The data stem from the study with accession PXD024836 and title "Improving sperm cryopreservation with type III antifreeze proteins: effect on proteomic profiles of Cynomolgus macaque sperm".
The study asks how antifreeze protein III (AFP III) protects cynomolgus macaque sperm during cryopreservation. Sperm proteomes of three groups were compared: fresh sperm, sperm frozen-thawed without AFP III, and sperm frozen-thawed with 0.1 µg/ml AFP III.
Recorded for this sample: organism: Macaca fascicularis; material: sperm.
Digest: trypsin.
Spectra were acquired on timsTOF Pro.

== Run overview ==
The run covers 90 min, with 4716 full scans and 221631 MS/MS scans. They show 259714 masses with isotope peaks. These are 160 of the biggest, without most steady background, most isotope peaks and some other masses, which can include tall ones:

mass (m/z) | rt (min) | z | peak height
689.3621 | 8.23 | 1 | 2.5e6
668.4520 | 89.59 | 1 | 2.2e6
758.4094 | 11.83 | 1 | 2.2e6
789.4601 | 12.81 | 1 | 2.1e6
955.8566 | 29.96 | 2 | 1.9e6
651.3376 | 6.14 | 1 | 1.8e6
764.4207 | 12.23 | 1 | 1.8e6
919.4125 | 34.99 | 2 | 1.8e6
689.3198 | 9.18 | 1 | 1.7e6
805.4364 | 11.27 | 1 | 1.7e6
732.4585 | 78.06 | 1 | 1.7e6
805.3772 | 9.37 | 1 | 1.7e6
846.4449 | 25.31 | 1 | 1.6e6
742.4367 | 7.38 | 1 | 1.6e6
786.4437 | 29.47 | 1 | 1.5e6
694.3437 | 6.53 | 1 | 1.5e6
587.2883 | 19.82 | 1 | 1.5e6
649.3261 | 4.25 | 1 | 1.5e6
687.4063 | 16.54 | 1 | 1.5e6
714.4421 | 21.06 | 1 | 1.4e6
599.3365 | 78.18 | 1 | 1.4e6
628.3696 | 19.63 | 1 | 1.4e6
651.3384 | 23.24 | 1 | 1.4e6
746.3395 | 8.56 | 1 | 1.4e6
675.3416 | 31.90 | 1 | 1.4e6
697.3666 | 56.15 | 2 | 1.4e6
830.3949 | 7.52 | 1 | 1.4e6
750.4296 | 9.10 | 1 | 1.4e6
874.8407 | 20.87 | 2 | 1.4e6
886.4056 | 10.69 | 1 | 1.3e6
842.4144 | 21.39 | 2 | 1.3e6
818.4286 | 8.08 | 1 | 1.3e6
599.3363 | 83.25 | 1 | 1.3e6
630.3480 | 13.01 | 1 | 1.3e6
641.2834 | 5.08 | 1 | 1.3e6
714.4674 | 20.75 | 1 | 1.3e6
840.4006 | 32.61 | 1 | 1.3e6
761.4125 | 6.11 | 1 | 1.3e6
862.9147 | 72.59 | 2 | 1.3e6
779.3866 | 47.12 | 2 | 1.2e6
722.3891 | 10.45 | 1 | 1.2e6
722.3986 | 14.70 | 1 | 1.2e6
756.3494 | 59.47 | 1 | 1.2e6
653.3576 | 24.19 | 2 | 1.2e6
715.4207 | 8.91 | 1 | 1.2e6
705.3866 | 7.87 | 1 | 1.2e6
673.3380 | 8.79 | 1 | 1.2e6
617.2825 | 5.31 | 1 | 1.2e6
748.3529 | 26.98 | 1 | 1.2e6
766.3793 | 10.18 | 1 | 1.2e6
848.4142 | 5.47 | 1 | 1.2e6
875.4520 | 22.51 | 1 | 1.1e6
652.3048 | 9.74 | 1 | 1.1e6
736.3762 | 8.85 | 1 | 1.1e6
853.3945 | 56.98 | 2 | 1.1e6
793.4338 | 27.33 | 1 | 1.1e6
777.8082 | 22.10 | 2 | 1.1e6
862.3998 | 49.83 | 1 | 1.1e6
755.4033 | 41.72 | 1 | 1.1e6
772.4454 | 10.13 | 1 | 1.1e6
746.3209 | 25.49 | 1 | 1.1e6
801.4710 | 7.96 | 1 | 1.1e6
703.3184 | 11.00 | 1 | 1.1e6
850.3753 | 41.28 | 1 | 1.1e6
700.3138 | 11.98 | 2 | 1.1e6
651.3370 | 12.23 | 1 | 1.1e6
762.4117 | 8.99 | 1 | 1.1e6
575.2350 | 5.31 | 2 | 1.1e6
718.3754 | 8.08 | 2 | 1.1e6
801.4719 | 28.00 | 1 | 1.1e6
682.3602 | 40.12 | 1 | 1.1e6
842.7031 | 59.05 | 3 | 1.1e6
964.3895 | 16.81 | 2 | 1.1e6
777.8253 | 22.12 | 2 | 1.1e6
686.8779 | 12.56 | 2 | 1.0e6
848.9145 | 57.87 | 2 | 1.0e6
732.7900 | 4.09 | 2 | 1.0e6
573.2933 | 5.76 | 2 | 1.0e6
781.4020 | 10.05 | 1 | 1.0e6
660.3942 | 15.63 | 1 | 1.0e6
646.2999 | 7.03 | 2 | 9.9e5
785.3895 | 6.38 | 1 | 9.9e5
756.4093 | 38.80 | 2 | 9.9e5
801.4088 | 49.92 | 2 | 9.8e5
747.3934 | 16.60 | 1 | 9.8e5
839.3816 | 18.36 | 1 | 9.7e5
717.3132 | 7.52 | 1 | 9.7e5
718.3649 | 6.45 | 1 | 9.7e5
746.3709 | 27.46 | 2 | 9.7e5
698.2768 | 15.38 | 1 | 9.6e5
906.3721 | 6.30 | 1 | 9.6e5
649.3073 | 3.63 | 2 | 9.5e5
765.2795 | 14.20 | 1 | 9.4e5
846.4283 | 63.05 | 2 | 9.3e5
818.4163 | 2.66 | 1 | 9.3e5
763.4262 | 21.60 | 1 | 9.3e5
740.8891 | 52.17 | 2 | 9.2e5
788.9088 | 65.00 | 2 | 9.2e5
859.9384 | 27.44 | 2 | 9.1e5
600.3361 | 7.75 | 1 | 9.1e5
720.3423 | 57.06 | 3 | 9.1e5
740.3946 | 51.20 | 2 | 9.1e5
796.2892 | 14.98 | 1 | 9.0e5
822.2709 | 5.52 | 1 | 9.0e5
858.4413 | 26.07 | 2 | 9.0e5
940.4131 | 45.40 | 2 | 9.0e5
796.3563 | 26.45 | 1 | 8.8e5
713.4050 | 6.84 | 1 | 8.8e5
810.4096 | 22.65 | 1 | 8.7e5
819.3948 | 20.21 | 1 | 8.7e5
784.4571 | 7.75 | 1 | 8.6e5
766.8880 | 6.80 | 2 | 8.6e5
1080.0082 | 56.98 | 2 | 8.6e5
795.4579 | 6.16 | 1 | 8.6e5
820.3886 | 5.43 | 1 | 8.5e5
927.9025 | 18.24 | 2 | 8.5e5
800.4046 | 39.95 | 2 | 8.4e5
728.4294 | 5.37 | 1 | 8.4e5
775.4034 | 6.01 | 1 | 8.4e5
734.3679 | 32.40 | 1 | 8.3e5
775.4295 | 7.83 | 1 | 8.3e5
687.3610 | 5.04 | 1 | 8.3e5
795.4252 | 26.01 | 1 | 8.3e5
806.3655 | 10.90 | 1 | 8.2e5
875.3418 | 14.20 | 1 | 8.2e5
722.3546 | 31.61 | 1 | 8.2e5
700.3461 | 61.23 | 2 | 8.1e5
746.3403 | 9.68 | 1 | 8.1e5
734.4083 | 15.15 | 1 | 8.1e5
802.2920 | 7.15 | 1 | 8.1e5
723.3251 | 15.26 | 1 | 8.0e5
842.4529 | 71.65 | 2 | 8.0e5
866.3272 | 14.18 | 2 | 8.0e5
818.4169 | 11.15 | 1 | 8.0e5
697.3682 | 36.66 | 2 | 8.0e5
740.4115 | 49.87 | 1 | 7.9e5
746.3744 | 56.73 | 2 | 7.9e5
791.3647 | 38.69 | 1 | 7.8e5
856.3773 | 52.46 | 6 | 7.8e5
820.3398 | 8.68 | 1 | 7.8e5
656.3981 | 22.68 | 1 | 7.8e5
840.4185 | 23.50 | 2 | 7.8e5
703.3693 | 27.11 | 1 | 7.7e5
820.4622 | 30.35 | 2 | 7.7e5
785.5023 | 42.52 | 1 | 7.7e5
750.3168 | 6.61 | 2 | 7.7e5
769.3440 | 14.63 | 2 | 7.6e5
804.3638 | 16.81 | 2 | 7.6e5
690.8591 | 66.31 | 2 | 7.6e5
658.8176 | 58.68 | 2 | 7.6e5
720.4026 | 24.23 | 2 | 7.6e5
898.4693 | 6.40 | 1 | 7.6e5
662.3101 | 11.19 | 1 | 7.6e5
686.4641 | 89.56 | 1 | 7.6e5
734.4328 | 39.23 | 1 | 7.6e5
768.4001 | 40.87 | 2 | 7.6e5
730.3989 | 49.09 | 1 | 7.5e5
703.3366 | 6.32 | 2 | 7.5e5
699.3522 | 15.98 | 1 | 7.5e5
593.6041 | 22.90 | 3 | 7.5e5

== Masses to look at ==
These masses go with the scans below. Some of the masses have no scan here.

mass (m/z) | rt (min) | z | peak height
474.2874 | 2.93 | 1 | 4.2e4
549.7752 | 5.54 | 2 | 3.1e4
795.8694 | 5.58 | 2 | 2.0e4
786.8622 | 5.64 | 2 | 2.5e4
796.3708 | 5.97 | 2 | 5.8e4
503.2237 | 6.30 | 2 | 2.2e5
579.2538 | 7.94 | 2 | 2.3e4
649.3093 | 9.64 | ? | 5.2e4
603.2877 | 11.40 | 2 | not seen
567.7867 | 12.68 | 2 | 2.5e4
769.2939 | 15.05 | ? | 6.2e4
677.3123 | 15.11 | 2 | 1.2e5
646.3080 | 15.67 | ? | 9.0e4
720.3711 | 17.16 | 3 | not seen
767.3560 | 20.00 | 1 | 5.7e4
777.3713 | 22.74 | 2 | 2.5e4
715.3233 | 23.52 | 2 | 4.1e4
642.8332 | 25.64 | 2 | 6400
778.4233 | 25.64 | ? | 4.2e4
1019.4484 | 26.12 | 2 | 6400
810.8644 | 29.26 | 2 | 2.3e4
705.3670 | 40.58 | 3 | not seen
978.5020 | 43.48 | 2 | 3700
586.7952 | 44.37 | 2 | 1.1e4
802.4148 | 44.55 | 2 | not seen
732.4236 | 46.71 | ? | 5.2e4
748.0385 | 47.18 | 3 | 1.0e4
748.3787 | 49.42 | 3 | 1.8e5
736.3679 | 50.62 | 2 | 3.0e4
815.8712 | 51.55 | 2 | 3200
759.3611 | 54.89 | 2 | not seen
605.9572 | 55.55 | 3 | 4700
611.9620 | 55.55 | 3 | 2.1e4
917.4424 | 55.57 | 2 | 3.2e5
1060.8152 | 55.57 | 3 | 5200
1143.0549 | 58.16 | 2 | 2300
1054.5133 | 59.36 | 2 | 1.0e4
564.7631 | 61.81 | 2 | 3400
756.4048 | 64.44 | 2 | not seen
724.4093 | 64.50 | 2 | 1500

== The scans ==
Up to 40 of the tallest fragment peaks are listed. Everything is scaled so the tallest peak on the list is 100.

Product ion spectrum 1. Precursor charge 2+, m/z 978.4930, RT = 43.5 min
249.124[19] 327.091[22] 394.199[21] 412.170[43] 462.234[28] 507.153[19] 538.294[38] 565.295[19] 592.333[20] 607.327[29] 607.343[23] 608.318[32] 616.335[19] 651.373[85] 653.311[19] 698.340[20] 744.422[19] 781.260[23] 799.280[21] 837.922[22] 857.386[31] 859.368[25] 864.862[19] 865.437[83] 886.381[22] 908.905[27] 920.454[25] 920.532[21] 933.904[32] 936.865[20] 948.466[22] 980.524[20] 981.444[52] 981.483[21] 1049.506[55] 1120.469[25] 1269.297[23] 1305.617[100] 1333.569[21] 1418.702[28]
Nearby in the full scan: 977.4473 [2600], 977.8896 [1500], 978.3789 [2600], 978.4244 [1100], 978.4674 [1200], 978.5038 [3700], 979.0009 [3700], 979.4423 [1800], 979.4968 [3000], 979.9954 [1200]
Possible peptides:
  VQGPGVLPGLDSESASSSIR (60%)
Ions assigned:
ion	m/z
b6	538.29
b7	651.37
y13++	653.31
y19-NH3++	920.45
y13	1305.62
y14	1418.70

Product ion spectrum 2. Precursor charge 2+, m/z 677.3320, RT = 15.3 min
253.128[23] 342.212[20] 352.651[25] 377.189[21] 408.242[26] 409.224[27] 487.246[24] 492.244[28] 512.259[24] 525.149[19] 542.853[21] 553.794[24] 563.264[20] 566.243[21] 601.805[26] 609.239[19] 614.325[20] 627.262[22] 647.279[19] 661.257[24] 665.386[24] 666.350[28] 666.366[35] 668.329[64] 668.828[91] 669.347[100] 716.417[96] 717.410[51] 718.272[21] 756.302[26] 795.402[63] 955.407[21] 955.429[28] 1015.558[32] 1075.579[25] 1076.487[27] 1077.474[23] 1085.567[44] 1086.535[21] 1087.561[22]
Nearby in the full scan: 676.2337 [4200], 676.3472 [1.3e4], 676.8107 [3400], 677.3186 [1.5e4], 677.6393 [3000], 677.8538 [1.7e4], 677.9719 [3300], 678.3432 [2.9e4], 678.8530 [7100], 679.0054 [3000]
Possible peptides:
  QITDTEGISHPR (40%)
Ions assigned:
ion	m/z
y3	409.22
y6	666.37
precursor-H2O++	668.33
precursor-NH3++	668.83
y7	795.40

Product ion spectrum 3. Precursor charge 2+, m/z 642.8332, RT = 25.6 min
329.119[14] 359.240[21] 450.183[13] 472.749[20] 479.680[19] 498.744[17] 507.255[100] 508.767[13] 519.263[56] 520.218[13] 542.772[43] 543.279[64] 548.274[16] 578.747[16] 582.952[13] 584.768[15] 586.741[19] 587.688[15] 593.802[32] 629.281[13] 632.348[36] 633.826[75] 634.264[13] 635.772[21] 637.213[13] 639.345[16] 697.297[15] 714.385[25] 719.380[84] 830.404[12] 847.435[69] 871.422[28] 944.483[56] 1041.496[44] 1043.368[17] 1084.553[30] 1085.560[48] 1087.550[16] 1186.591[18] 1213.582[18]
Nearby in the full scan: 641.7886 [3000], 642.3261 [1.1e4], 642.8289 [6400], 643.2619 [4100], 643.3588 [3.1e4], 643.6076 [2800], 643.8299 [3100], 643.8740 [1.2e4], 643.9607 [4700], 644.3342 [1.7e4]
Possible peptides:
  VTAS(-18.01)PQSLC(+57.02)ALR (90%)
Ions assigned:
ion	m/z
y3	359.24
y8++	472.75
y9-NH3++	498.74
y9++	507.26
y4	519.26
y10++	542.77
b6-H2O	548.27
y5	632.35
precursor-H2O++	633.83
y6	719.38
y7-NH3	830.40
y7	847.44
y8	944.48
y10	1084.55

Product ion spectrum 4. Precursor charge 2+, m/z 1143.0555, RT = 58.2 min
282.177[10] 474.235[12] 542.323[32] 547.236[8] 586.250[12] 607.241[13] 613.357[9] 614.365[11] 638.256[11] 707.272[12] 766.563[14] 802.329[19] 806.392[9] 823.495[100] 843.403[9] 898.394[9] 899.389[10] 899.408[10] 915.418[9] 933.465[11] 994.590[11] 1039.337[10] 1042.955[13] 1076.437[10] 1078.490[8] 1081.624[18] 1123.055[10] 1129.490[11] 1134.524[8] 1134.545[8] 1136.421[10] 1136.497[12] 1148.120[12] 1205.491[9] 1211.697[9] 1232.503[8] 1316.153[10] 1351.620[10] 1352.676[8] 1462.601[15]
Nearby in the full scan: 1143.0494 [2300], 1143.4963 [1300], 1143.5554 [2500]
Possible peptides:
  FFQYDTLC(+57.02)ESK(+43.01)PLAQGPLK (40%)
Ions assigned:
ion	m/z
int(PLA)	282.18
y5	542.32
y6	613.36
b6	802.33
y8	823.50
b7-NH3	898.39
b7	915.42
y9	994.59
y10	1081.62
precursor-NH3++	1134.55
y12-H2O	1352.68
b11	1462.60

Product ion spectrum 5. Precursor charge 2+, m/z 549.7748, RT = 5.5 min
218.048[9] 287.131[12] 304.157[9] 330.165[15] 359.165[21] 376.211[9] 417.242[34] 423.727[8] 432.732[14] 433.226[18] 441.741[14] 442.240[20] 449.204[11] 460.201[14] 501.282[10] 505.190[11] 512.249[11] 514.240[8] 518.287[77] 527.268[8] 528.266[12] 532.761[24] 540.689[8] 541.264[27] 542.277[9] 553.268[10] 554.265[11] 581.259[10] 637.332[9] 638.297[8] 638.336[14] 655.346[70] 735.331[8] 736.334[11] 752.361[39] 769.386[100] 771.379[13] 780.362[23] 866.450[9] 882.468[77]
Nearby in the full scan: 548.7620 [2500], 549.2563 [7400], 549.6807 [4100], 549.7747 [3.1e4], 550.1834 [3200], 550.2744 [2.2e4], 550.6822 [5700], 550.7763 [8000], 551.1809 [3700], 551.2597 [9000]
Possible peptides:
  SEINHTIER (99%)
Ions assigned:
ion	m/z
y2-NH3	287.13
y2	304.16
b3	330.17
y3	417.24
y7-H2O++	432.73
y7-NH3++	433.23
y7++	441.74
y4	518.29
precursor-NH3++	541.26
a5	553.27
b5	581.26
y5-H2O	637.33
y5	655.35
y6-NH3	752.36
y6	769.39
y7	882.47

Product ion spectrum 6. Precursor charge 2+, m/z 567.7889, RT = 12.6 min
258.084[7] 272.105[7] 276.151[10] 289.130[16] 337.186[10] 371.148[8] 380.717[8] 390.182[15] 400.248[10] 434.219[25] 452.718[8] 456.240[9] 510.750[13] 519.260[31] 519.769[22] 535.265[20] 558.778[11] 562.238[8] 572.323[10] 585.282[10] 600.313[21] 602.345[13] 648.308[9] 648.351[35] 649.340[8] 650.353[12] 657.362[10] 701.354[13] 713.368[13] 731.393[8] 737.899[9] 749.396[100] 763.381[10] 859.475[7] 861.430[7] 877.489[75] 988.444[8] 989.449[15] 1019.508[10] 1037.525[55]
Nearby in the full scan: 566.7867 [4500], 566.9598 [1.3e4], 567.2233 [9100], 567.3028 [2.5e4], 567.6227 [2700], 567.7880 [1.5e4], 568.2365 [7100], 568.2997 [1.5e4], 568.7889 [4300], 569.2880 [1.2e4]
Possible peptides:
  PC(+57.02)KTLTSAEK (99%)
Ions assigned:
ion	m/z
b2	258.08
y2	276.15
int(C(+57.02)K)	289.13
y4	434.22
y9-NH3++	510.75
y9++	519.26
y5	535.27
precursor-H2O++	558.78
b5	600.31
y6	648.35
b6	701.35
y7-H2O	731.39
y7	749.40
y8-H2O	859.48
y8	877.49
y9-H2O	1019.51
y9	1037.53

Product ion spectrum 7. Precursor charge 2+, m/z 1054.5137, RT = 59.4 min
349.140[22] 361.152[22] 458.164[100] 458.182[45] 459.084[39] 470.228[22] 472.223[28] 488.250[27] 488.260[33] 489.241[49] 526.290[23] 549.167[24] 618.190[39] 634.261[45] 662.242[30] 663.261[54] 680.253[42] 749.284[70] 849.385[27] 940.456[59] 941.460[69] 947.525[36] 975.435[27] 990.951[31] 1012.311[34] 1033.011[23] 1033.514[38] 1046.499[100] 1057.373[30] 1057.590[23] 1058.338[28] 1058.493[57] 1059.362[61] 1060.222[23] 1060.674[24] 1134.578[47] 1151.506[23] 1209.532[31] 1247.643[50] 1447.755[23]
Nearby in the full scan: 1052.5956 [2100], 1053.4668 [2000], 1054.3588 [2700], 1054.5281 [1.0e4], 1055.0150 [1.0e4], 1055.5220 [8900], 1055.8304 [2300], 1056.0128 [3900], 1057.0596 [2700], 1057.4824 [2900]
Possible peptides:
  LDC(+57.02)C(+57.02)ISLLTESSLKPTDR (45%)
Ions assigned:
ion	m/z
a3	361.15
y4-H2O	470.23
y4	488.25
b6	749.28
y16++	940.46
b9-H2O	1058.49

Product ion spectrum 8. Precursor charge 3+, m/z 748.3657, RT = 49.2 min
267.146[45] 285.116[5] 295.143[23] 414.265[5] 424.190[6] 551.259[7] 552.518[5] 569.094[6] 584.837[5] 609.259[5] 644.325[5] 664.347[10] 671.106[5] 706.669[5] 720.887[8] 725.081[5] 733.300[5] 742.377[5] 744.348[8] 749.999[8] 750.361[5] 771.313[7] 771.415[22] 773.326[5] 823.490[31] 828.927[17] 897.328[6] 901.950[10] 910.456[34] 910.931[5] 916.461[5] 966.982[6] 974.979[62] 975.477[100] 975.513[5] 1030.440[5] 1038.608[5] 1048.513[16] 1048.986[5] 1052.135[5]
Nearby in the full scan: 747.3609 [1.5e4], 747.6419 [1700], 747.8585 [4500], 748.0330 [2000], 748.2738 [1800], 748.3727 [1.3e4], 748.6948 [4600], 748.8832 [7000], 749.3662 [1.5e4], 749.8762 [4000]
Possible peptides:
  FFQ(+0.98)YDTLC(+57.02)ESKPLAQGPLK (99%)
Ions assigned:
ion	m/z
a2	267.15
b2	295.14
y4	414.27
b3	424.19
y12++	664.35
y13++	720.89
precursor-H2O+++	742.38
y14++	771.42
y8	823.49
y15++	828.93
y16-NH3++	901.95
y16++	910.46
y17++	974.98
y17++ isotope	975.48
y10	1038.61
y18++	1048.51
b18++	1048.99

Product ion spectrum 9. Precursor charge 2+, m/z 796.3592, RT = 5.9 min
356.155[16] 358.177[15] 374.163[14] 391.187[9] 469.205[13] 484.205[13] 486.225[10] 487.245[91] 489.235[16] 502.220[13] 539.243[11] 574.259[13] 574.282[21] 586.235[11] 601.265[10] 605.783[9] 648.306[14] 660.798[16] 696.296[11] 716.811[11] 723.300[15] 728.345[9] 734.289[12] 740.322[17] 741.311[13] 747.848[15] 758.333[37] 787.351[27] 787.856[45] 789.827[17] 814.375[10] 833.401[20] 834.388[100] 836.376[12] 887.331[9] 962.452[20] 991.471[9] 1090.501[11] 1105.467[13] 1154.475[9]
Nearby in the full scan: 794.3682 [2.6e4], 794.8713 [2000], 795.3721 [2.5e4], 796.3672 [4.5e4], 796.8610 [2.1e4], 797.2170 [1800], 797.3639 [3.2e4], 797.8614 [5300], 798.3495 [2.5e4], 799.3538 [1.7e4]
Possible peptides:
  GSQTQQQPYSPQN(+0.98)K (65%)
  GSQTQQQPYSPQ(+0.98)NK (20%)
Ions assigned, taking the likeliest candidate:
ion	m/z
b4-H2O	356.16
b4	374.16
b5-H2O	484.21
int(QTQQ)	486.23
y4	487.25
b5	502.22
y5	574.28
y10-NH3++	601.27
b7-H2O	740.32
b7-NH3	741.31
b7	758.33
precursor-H2O++	787.35
precursor-NH3++	787.86
y7	834.39
y8	962.45
y9	1090.50
b10	1105.47

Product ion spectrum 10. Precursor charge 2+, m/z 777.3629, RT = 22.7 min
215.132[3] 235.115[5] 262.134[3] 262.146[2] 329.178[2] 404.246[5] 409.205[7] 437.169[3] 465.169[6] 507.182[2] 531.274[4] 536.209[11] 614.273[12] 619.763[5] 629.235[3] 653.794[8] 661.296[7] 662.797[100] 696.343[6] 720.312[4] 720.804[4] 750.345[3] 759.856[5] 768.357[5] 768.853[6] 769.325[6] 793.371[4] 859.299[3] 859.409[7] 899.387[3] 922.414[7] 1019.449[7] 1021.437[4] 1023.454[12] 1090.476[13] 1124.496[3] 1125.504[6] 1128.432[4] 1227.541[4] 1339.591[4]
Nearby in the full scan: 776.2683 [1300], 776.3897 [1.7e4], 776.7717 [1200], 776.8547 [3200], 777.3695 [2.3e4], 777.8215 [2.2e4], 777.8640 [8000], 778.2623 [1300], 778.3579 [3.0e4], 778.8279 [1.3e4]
Possible peptides:
  TLNTTTEEMEAVSK (99%)
Ions assigned:
ion	m/z
b3	329.18
y4	404.25
b5	531.27
y12-H2O++	661.30
precursor-H2O++	768.36
precursor-NH3++	768.85
y7	793.37
y8	922.41
b9	1021.44
y9	1023.45
y10	1124.50
y12	1339.59
Probable co-eluting peptide: DDPHAC(+57.02)YSTVFDK [z=2] - y3 409.21, b4 465.17, b7 859.30, y7 859.41, y9 1090.48

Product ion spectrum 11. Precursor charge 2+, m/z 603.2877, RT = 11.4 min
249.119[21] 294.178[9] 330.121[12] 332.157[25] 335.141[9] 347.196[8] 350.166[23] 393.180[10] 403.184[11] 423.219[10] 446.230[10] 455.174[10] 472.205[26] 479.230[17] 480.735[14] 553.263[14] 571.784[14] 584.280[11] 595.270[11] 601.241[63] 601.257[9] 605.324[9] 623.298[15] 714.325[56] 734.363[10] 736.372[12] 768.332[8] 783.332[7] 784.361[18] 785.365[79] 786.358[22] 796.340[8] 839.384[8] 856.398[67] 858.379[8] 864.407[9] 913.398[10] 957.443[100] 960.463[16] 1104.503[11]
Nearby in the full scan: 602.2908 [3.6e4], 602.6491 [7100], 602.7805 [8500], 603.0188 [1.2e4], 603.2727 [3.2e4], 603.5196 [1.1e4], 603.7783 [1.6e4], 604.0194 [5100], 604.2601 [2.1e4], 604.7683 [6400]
Possible peptides:
  TFTAALEHC(+57.02)R (99%)
Ions assigned:
ion	m/z
b2	249.12
b3-H2O	332.16
y2	335.14
b3	350.17
y6++	393.18
y3-NH3	455.17
y3	472.21
y8++	479.23
y4	601.24
b6	605.32
y5	714.33
b7	734.36
y6-NH3	768.33
y6	785.37
y7-NH3	839.38
y7	856.40
y8	957.44
y9	1104.50

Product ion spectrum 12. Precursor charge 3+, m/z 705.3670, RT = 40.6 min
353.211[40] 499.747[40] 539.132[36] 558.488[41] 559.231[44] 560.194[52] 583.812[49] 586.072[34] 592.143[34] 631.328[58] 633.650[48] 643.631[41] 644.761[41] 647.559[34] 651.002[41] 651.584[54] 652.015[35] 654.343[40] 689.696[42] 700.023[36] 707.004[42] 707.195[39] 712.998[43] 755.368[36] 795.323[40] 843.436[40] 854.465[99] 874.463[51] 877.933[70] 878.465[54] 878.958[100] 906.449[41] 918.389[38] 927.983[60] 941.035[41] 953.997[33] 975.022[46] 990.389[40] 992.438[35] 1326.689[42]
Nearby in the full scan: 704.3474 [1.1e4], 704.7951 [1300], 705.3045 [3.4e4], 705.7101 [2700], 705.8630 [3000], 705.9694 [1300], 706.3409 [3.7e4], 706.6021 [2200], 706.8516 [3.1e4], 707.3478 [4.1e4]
Possible peptides:
  YPVAGYRPLQDPPSADLVR (45%)
Ions assigned:
ion	m/z
y12++	654.34
y8	854.47

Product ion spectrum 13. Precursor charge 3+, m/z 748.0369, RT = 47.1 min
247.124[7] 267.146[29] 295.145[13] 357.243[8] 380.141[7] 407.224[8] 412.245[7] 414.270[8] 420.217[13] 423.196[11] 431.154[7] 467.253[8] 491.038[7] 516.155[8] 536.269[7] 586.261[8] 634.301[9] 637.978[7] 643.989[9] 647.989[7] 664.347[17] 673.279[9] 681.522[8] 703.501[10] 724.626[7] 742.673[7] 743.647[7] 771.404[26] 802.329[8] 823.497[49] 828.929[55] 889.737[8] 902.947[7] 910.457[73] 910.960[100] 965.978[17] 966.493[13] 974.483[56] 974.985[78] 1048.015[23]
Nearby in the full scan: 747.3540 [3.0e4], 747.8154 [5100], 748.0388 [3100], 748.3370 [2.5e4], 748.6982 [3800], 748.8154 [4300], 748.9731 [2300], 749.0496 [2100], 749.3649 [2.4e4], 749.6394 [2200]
Against scan 8, the neutral mass is about 0.99 Da lighter. Recurring here: that scan's b2, y4, y8, y12++, y14++, y15++ and y16++. Shifted by that mass, divided by the ion's charge: that scan's b3 to 423.20, y17++ to 974.48, y18++ to 1048.02.
Possible peptides:
  FFQYDTLC(+57.02)ESKPLAQGPLK (99%)
Ions assigned:
ion	m/z
a2	267.15
b2	295.15
y3	357.24
int(YDT)	380.14
y8++	412.25
y4	414.27
b3	423.20
int(PLAQG)	467.25
b4	586.26
y12++	664.35
y14++	771.40
b6	802.33
y8	823.50
y15++	828.93
y16++	910.46
y16++ isotope	910.96
y17-NH3++	965.98
y17++	974.48
y17++ isotope	974.99
y18++	1048.02

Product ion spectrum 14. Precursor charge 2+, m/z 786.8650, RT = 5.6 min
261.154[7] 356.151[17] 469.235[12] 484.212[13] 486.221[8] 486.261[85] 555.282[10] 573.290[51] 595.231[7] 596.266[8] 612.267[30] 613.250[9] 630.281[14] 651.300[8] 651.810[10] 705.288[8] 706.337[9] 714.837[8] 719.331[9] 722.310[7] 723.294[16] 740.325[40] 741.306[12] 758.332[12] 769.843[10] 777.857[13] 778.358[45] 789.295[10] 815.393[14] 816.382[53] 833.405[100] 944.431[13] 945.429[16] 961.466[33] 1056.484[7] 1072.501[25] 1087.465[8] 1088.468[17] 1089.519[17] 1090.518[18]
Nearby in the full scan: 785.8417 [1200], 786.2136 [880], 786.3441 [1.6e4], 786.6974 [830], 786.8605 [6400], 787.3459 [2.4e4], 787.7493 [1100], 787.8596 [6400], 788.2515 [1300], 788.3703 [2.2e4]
Possible peptides:
  GSQT(-18.01)QQQPYSPQNK (80%)
  GS(-18.01)QTQQQPYSPQNK (10%)
Ions assigned, taking the likeliest candidate:
ion	m/z
y2	261.15
b4	356.15
y4-NH3	469.24
b5	484.21
y4	486.26
y5-H2O	555.28
y5	573.29
b6-NH3	595.23
b6	612.27
y12++	714.84
y6-NH3	719.33
b7-H2O	722.31
b7-NH3	723.29
b7	740.33
precursor-H2O++	777.86
precursor-NH3++	778.36
y7-H2O	815.39
y7-NH3	816.38
y7	833.41
y8-NH3	944.43
y8	961.47
y9-NH3	1072.50
b10	1087.47
y9	1089.52
y9 isotope	1090.52

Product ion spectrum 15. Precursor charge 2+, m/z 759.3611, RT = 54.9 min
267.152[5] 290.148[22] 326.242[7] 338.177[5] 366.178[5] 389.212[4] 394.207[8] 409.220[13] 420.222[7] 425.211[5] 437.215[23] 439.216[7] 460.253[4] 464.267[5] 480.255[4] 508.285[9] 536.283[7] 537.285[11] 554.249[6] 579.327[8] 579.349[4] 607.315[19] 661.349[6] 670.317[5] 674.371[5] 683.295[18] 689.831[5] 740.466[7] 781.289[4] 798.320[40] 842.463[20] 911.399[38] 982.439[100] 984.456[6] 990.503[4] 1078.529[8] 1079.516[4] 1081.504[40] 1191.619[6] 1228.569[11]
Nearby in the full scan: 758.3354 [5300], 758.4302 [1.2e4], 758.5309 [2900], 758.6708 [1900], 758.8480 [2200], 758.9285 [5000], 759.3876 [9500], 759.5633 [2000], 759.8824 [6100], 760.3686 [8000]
Possible peptides:
  AAFFVALDEESYR (99%)
Ions assigned:
ion	m/z
b3	290.15
y2	338.18
int(AFF)	366.18
int(FFV)	394.21
a4	409.22
y3	425.21
b4	437.22
a5	508.29
b5	536.28
y4	554.25
a6	579.33
b6	607.32
y5	683.30
y6-NH3	781.29
y6	798.32
y7	911.40
y8	982.44
y9	1081.50
y10	1228.57

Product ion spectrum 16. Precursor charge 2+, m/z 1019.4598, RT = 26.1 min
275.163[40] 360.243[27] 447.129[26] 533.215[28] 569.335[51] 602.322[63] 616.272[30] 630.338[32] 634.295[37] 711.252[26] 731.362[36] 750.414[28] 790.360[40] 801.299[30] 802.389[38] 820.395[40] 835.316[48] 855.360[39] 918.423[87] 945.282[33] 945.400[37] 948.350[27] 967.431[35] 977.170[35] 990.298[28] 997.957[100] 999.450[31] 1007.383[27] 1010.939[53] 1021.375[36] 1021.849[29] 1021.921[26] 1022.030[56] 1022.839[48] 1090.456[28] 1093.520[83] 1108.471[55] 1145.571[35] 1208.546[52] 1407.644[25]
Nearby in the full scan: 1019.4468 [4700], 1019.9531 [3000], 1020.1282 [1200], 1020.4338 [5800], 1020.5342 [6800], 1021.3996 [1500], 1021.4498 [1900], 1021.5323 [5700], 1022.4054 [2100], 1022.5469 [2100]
Possible peptides:
  AMQEK(+43.01)AQDYQAEQDALR (85%)
Ions assigned:
ion	m/z
y5	602.32
y6	731.36
y7	802.39
y15++	918.42
b8	945.40
precursor-NH3++	1010.94
b9-H2O	1090.46
y9	1093.52
b9	1108.47
y10	1208.55
y12	1407.64

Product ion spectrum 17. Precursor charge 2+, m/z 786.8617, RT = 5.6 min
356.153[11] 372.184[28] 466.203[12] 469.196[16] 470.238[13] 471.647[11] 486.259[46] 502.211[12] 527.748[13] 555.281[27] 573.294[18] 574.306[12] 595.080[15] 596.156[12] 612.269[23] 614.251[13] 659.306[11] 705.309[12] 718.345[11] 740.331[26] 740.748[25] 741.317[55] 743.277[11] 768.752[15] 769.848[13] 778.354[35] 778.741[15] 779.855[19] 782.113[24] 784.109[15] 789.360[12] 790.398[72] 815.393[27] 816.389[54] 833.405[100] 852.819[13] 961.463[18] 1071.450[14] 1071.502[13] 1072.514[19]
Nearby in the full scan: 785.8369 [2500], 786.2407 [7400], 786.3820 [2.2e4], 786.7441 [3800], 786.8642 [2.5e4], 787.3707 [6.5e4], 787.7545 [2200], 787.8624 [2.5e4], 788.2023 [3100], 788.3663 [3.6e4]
Possible peptides: no confident match

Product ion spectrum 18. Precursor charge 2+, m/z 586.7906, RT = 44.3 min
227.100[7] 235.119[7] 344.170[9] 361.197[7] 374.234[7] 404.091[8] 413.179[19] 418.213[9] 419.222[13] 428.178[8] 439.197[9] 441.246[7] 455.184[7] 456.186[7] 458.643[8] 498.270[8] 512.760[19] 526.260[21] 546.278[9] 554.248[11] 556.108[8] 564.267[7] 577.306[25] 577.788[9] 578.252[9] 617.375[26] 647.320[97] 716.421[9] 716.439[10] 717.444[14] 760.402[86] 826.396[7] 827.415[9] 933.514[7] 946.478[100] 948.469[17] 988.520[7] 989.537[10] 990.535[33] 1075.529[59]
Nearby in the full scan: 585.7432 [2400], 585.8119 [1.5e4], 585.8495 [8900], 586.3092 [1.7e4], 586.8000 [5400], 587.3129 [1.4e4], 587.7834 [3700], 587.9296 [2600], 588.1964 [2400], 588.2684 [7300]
Possible peptides:
  PEWITQGWR (99%)
Ions assigned:
ion	m/z
b2	227.10
y2-NH3	344.17
y2	361.20
b3	413.18
y3	418.21
a4	498.27
b4	526.26
y4	546.28
precursor-H2O++	577.79
y5	647.32
y6	760.40
y7	946.48
y8	1075.53

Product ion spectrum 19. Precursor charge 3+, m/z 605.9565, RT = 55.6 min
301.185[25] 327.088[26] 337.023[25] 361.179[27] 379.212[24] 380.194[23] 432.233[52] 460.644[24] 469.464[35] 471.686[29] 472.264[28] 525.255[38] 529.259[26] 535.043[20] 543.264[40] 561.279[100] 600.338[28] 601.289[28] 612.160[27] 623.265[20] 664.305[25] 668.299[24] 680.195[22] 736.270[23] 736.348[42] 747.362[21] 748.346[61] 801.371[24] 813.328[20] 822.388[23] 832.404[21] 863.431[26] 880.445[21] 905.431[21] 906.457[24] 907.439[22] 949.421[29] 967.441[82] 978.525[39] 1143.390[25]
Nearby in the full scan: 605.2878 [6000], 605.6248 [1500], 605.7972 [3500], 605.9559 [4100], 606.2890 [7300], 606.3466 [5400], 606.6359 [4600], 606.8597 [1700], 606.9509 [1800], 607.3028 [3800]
Possible peptides:
  ITQE(-18.01)PQGLGYWEAWR (55%)
  IT(-18.01)QEPQGLGYWEAWR (30%)
Ions assigned, taking the likeliest candidate:
ion	m/z
y3	432.23
y4-H2O	543.26
y4	561.28
b7	736.35
y5	747.36
y13++	801.37
b8-NH3	832.40
b9	906.46
y7-H2O	949.42
y7	967.44

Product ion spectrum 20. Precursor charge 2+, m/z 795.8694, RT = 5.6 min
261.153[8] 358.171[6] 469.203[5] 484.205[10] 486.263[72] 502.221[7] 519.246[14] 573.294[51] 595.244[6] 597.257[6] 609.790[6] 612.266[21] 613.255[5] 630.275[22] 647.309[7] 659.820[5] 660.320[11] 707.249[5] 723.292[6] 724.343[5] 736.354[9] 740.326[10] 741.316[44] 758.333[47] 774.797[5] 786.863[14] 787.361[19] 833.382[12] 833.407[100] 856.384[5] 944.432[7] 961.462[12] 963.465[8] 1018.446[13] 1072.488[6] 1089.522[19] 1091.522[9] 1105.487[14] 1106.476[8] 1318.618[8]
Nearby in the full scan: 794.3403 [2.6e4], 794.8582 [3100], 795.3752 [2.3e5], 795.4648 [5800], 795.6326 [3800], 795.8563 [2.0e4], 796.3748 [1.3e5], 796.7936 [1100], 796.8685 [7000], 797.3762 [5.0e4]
Possible peptides:
  GSQTQQQPYSPQNK (99%)
Ions assigned:
ion	m/z
y2	261.15
int(QTQ)	358.17
b5-H2O	484.21
y4	486.26
b5	502.22
y5	573.29
b6-H2O	612.27
b6-NH3	613.26
b6	630.28
y11++	659.82
y6	736.35
b7-H2O	740.33
b7-NH3	741.32
b7	758.33
precursor-H2O++	786.86
precursor-NH3++	787.36
y7	833.41
y8-NH3	944.43
y8	961.46
b9	1018.45
y9-NH3	1072.49
y9	1089.52
b10	1105.49
y11	1318.62

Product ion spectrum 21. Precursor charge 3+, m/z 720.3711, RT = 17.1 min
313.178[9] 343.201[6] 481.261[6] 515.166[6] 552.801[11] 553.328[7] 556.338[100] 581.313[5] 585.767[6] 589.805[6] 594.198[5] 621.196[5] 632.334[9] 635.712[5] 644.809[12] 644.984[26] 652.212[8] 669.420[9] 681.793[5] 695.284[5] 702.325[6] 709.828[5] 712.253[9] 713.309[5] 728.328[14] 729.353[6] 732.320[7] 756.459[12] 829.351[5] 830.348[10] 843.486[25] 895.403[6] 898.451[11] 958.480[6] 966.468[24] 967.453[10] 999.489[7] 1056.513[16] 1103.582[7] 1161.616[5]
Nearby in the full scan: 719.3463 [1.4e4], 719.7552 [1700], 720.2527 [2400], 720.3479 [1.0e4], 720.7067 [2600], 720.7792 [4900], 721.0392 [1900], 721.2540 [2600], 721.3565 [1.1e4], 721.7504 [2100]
Possible peptides:
  KVPVEESETGPYSSIPSKPK (99%)
Ions assigned:
ion	m/z
b5	553.33
y5	556.34
y6	669.42
b13++	702.33
y7	756.46
y8	843.49
b8	898.45
b18++	958.48
y18++	966.47
b9	999.49
b10	1056.51
y10	1103.58

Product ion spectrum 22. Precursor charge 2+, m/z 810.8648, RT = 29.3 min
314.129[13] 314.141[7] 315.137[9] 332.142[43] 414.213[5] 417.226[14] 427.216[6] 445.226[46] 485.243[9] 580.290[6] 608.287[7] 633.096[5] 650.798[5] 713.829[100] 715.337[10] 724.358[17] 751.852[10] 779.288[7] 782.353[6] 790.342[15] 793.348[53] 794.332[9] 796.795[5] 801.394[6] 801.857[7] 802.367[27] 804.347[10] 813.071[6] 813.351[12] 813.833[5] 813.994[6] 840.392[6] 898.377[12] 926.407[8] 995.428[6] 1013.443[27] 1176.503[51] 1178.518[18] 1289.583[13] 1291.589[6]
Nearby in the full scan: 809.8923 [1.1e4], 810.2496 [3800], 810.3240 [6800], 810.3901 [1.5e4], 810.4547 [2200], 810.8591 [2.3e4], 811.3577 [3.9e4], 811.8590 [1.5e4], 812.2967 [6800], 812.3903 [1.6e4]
Possible peptides:
  GHHIYSSDSSFEVR (99%)
Ions assigned:
ion	m/z
b3-H2O	314.13
b3	332.14
b4-H2O	427.22
b4	445.23
a5	580.29
b5	608.29
y12++	713.83
y6	724.36
b7	782.35
precursor-H2O++	801.86
y8	926.41
y9-H2O	995.43
y9	1013.44
y10	1176.50
y11	1289.58

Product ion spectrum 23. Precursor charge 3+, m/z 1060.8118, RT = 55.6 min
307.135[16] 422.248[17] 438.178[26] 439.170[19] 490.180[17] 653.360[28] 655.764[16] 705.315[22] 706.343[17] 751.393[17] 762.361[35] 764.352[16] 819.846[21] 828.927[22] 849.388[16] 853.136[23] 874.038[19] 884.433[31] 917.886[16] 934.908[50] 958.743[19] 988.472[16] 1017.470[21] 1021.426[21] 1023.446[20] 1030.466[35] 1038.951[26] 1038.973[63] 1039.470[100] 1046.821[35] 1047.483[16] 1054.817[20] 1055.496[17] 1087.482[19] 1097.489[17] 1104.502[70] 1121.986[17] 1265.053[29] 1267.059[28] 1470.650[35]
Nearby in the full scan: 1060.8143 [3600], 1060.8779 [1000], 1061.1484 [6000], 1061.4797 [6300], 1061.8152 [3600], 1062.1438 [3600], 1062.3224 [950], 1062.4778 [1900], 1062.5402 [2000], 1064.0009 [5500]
Possible peptides:
  IQPTNVC(+57.02)AGYPLGK(+43.01)IDTC(+57.02)QGDSGGPLMC(+57.02)K (35%)
Ions assigned:
ion	m/z
y2	307.14
b4-H2O	422.25
y3	438.18
b6	653.36
y7	762.36
y15++	819.85
y8	849.39
b8	884.43
y10	1021.43
y19-NH3++	1030.47
y19++	1038.97
y19++ isotope	1039.47
precursor-H2O+++	1054.82
b10-NH3	1087.48
b10	1104.50
b24++	1267.06

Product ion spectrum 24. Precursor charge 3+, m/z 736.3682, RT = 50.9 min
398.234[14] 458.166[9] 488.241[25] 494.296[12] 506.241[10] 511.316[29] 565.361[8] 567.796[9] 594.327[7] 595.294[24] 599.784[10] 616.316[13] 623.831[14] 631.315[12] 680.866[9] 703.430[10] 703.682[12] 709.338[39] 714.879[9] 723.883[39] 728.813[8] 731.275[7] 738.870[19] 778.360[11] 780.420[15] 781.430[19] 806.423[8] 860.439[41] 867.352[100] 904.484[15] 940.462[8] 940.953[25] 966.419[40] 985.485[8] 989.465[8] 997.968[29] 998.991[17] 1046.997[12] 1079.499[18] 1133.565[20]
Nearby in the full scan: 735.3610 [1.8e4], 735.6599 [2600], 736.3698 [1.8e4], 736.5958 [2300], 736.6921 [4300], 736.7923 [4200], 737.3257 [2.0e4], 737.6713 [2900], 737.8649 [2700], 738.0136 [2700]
Possible peptides:
  VLDC(+57.02)C(+57.02)ISLLTESSLKPTDR (90%)
Ions assigned:
ion	m/z
y4	488.24
y11++	623.83
y13-H2O++	714.88
y13++	723.88
y14++	780.42
b15++	860.44
y16++	940.46
y17-NH3++	989.47
y17++	997.97
y10	1133.57

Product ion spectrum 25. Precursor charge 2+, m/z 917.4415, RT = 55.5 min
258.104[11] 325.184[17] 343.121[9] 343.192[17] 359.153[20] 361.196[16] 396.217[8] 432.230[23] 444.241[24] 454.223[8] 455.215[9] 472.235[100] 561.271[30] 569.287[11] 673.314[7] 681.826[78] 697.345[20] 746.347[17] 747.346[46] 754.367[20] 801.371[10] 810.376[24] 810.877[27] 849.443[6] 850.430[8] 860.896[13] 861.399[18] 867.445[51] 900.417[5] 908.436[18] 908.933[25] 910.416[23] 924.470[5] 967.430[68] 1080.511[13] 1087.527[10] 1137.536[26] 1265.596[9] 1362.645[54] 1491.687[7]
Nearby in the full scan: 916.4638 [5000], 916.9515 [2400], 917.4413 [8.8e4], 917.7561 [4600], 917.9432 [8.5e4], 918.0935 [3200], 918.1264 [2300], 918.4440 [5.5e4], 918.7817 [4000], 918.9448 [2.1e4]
Possible peptides:
  ITQEPQGLGYWEAWR (99%)
Ions assigned:
ion	m/z
int(QE)	258.10
b3-H2O	325.18
b3	343.19
int(TQE)	359.15
y2	361.20
int(PQGL)	396.22
y3	432.23
a4	444.24
b4-H2O	454.22
b4-NH3	455.22
b4	472.24
y4	561.27
b5	569.29
y11-NH3++	673.31
y11++	681.83
b6	697.35
y12++	746.35
y5	747.35
b7	754.37
y13-H2O++	801.37
y13++	810.38
y13++ isotope	810.88
b8-H2O	849.44
b8-NH3	850.43
y14++	860.90
y14++ isotope	861.40
b8	867.45
precursor-H2O++	908.44
precursor-NH3++	908.93
y6	910.42
b9	924.47
y7	967.43
y8	1080.51
b10	1087.53
y9	1137.54
y10	1265.60
y11	1362.65
y12	1491.69

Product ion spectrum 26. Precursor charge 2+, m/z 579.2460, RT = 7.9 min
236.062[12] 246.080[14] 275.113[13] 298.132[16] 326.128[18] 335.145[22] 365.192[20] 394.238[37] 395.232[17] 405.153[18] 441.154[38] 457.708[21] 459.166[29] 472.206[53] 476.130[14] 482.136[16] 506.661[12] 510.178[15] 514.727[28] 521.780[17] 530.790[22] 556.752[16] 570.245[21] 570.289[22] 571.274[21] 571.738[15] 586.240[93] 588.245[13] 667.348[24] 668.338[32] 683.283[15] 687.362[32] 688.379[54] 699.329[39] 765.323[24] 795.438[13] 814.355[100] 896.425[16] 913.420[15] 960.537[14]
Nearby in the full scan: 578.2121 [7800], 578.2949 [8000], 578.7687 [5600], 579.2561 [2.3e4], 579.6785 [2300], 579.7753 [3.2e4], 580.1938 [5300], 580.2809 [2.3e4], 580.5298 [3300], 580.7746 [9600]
Possible peptides:
  EDVDLNHC(+57.02)R (99%)
Ions assigned:
ion	m/z
b3-H2O	326.13
y2	335.15
int(LNH)	365.19
b4-H2O	441.15
b4	459.17
y3	472.21
y8++	514.73
precursor-H2O++	570.25
y4	586.24
y5	699.33
y6	814.36
y7	913.42

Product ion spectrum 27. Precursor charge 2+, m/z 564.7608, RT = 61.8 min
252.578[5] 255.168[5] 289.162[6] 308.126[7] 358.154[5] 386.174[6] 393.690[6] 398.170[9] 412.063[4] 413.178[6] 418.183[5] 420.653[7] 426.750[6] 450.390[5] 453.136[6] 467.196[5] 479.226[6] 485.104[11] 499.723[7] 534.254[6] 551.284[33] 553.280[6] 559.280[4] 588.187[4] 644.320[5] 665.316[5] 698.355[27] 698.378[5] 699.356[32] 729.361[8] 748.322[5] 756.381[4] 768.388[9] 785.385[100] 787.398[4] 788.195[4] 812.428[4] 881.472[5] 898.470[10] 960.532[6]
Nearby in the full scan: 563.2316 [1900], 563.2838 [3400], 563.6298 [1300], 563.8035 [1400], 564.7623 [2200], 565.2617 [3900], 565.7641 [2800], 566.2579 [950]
Possible peptides:
  DDLSFYVNR (99%)
Ions assigned:
ion	m/z
y2	289.16
int(SFY)	398.17
y4	551.28
y5	698.36
y6	785.39
y7	898.47

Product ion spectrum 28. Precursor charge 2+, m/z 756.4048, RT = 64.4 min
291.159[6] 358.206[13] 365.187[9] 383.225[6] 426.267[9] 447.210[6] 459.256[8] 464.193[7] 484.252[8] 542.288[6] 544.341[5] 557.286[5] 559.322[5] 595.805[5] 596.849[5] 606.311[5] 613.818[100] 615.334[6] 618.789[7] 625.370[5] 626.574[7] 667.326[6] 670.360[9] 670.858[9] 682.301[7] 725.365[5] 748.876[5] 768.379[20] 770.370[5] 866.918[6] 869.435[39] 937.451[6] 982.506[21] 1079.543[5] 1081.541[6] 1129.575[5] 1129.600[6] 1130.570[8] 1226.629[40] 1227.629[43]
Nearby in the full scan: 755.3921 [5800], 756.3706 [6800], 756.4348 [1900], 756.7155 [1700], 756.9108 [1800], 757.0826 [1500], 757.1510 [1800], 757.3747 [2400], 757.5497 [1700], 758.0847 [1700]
Possible peptides:
  ATIPFLTTDLTYR (99%)
Ions assigned:
ion	m/z
int(IPF)	358.21
b4	383.23
int(TIPF)	459.26
y10++	613.82
b6-H2O	625.37
y5	667.33
y11++	670.36
y11++ isotope	670.86
y6	768.38
y7	869.44
y8	982.51
y9	1129.58
y10	1226.63
y10 isotope	1227.63

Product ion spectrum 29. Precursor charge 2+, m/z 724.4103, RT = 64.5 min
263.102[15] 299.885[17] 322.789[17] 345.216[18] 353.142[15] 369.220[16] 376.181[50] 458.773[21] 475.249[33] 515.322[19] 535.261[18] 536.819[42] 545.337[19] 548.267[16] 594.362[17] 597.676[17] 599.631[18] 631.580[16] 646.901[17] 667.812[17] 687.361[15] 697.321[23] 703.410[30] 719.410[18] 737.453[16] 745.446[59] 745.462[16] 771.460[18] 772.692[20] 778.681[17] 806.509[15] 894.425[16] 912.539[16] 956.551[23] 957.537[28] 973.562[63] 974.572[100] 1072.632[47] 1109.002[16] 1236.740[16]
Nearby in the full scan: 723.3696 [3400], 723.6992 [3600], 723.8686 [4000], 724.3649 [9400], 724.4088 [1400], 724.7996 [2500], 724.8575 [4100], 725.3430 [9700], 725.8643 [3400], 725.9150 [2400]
Possible peptides:
  DFIVGK(+43.01)SLTVLGR (35%)
Ions assigned:
ion	m/z
b2	263.10
y3	345.22
b3	376.18
y8++	458.77
b4	475.25
y10++	536.82
y5	545.34
y7	745.45
y9-NH3	956.55
y9	973.56
y10	1072.63

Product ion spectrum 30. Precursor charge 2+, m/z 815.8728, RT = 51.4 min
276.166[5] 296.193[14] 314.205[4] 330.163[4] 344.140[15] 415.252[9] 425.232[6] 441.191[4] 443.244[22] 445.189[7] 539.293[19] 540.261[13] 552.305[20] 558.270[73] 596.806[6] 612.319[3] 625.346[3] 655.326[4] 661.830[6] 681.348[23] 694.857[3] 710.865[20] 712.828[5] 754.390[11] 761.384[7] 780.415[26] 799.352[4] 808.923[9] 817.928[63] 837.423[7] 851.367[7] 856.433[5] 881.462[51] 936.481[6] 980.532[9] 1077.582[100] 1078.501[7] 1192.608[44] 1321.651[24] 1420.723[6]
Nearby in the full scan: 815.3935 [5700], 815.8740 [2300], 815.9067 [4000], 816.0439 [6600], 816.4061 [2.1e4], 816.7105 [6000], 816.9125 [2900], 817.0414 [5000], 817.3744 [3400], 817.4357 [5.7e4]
Possible peptides:
  AHC(+57.02)DGSMIDDLLGVK (60%)
Ions assigned: none made

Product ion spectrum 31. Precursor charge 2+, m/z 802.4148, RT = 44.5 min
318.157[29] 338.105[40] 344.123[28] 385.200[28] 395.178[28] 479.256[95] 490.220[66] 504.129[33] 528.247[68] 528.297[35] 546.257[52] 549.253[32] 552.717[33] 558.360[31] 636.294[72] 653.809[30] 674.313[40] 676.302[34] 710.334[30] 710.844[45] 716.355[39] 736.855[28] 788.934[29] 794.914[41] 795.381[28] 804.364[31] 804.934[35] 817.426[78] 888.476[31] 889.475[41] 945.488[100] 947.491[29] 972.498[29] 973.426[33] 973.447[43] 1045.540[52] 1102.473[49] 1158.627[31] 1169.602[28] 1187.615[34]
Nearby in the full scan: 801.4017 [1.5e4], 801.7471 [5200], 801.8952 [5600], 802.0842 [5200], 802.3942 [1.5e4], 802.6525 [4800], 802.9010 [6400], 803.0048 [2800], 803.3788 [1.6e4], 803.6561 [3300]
Possible peptides:
  IAMTELGAGSDLQGIK (90%)
Ions assigned:
ion	m/z
b5-H2O	528.25
b5	546.26
y5	558.36
b7	716.36
y15-H2O++	736.86
y8	817.43
y9	888.48
y10	945.49
y12-H2O	1169.60
y12	1187.62

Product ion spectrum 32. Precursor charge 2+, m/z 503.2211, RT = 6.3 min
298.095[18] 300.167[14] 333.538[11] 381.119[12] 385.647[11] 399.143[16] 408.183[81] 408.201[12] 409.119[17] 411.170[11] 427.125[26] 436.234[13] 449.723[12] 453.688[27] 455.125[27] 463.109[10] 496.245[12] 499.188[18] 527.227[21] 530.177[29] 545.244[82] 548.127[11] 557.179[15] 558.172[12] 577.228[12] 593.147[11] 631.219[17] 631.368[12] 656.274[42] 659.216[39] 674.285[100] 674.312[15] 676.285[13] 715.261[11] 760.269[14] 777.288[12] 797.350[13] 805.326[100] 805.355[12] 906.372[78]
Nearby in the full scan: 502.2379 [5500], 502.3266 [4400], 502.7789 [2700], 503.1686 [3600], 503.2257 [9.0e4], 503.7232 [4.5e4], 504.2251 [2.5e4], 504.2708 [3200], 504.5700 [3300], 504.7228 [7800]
Possible peptides:
  VTMEHC(+57.02)TK (99%)
Ions assigned:
ion	m/z
int(HC(+57.02))	298.10
int(HC(+57.02)T)	399.14
y3	408.18
y7++	453.69
y4	545.24
int(MEHC(+57.02))	558.17
y5-H2O	656.27
y5	674.29
y6	805.33
y7	906.37

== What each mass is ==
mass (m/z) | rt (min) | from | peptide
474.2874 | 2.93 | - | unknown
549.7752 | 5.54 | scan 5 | SEINHTIER
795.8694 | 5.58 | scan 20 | GSQTQQQPYSPQNK
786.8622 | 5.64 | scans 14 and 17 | GSQT(-18.01)QQQPYSPQNK (site uncertain)
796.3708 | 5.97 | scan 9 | GSQTQQQPYSPQN(+0.98)K (uncertain)
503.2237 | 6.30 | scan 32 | VTMEHC(+57.02)TK
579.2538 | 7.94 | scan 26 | EDVDLNHC(+57.02)R
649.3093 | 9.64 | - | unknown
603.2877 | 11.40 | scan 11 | TFTAALEHC(+57.02)R
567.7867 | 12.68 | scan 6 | PC(+57.02)KTLTSAEK
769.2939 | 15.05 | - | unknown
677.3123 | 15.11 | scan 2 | QITDTEGISHPR (only a guess)
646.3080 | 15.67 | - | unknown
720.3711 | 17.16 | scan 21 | KVPVEESETGPYSSIPSKPK
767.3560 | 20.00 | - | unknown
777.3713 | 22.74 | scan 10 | TLNTTTEEMEAVSK
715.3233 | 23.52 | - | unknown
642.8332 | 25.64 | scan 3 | VTAS(-18.01)PQSLC(+57.02)ALR
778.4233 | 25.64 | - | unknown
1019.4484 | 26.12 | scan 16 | AMQEK(+43.01)AQDYQAEQDALR
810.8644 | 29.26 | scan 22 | GHHIYSSDSSFEVR
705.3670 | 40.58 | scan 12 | YPVAGYRPLQDPPSADLVR (only a guess)
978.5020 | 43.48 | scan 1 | VQGPGVLPGLDSESASSSIR (uncertain)
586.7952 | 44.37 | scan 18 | PEWITQGWR
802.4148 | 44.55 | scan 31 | IAMTELGAGSDLQGIK
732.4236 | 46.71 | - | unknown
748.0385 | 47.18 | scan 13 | FFQYDTLC(+57.02)ESKPLAQGPLK
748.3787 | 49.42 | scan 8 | FFQ(+0.98)YDTLC(+57.02)ESKPLAQGPLK
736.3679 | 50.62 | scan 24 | VLDC(+57.02)C(+57.02)ISLLTESSLKPTDR
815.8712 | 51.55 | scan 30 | AHC(+57.02)DGSMIDDLLGVK (uncertain)
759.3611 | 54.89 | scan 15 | AAFFVALDEESYR
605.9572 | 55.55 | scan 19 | ITQE(-18.01)PQGLGYWEAWR (site uncertain)
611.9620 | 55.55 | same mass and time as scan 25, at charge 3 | ITQEPQGLGYWEAWR
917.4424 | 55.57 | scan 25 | ITQEPQGLGYWEAWR
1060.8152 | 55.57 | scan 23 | IQPTNVC(+57.02)AGYPLGK(+43.01)IDTC(+57.02)QGDSGGPLMC(+57.02)K (only a guess)
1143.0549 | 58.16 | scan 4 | FFQYDTLC(+57.02)ESK(+43.01)PLAQGPLK (only a guess)
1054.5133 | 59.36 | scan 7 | LDC(+57.02)C(+57.02)ISLLTESSLKPTDR (only a guess)
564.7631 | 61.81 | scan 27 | DDLSFYVNR
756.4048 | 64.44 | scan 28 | ATIPFLTTDLTYR
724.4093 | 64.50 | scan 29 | DFIVGK(+43.01)SLTVLGR (only a guess)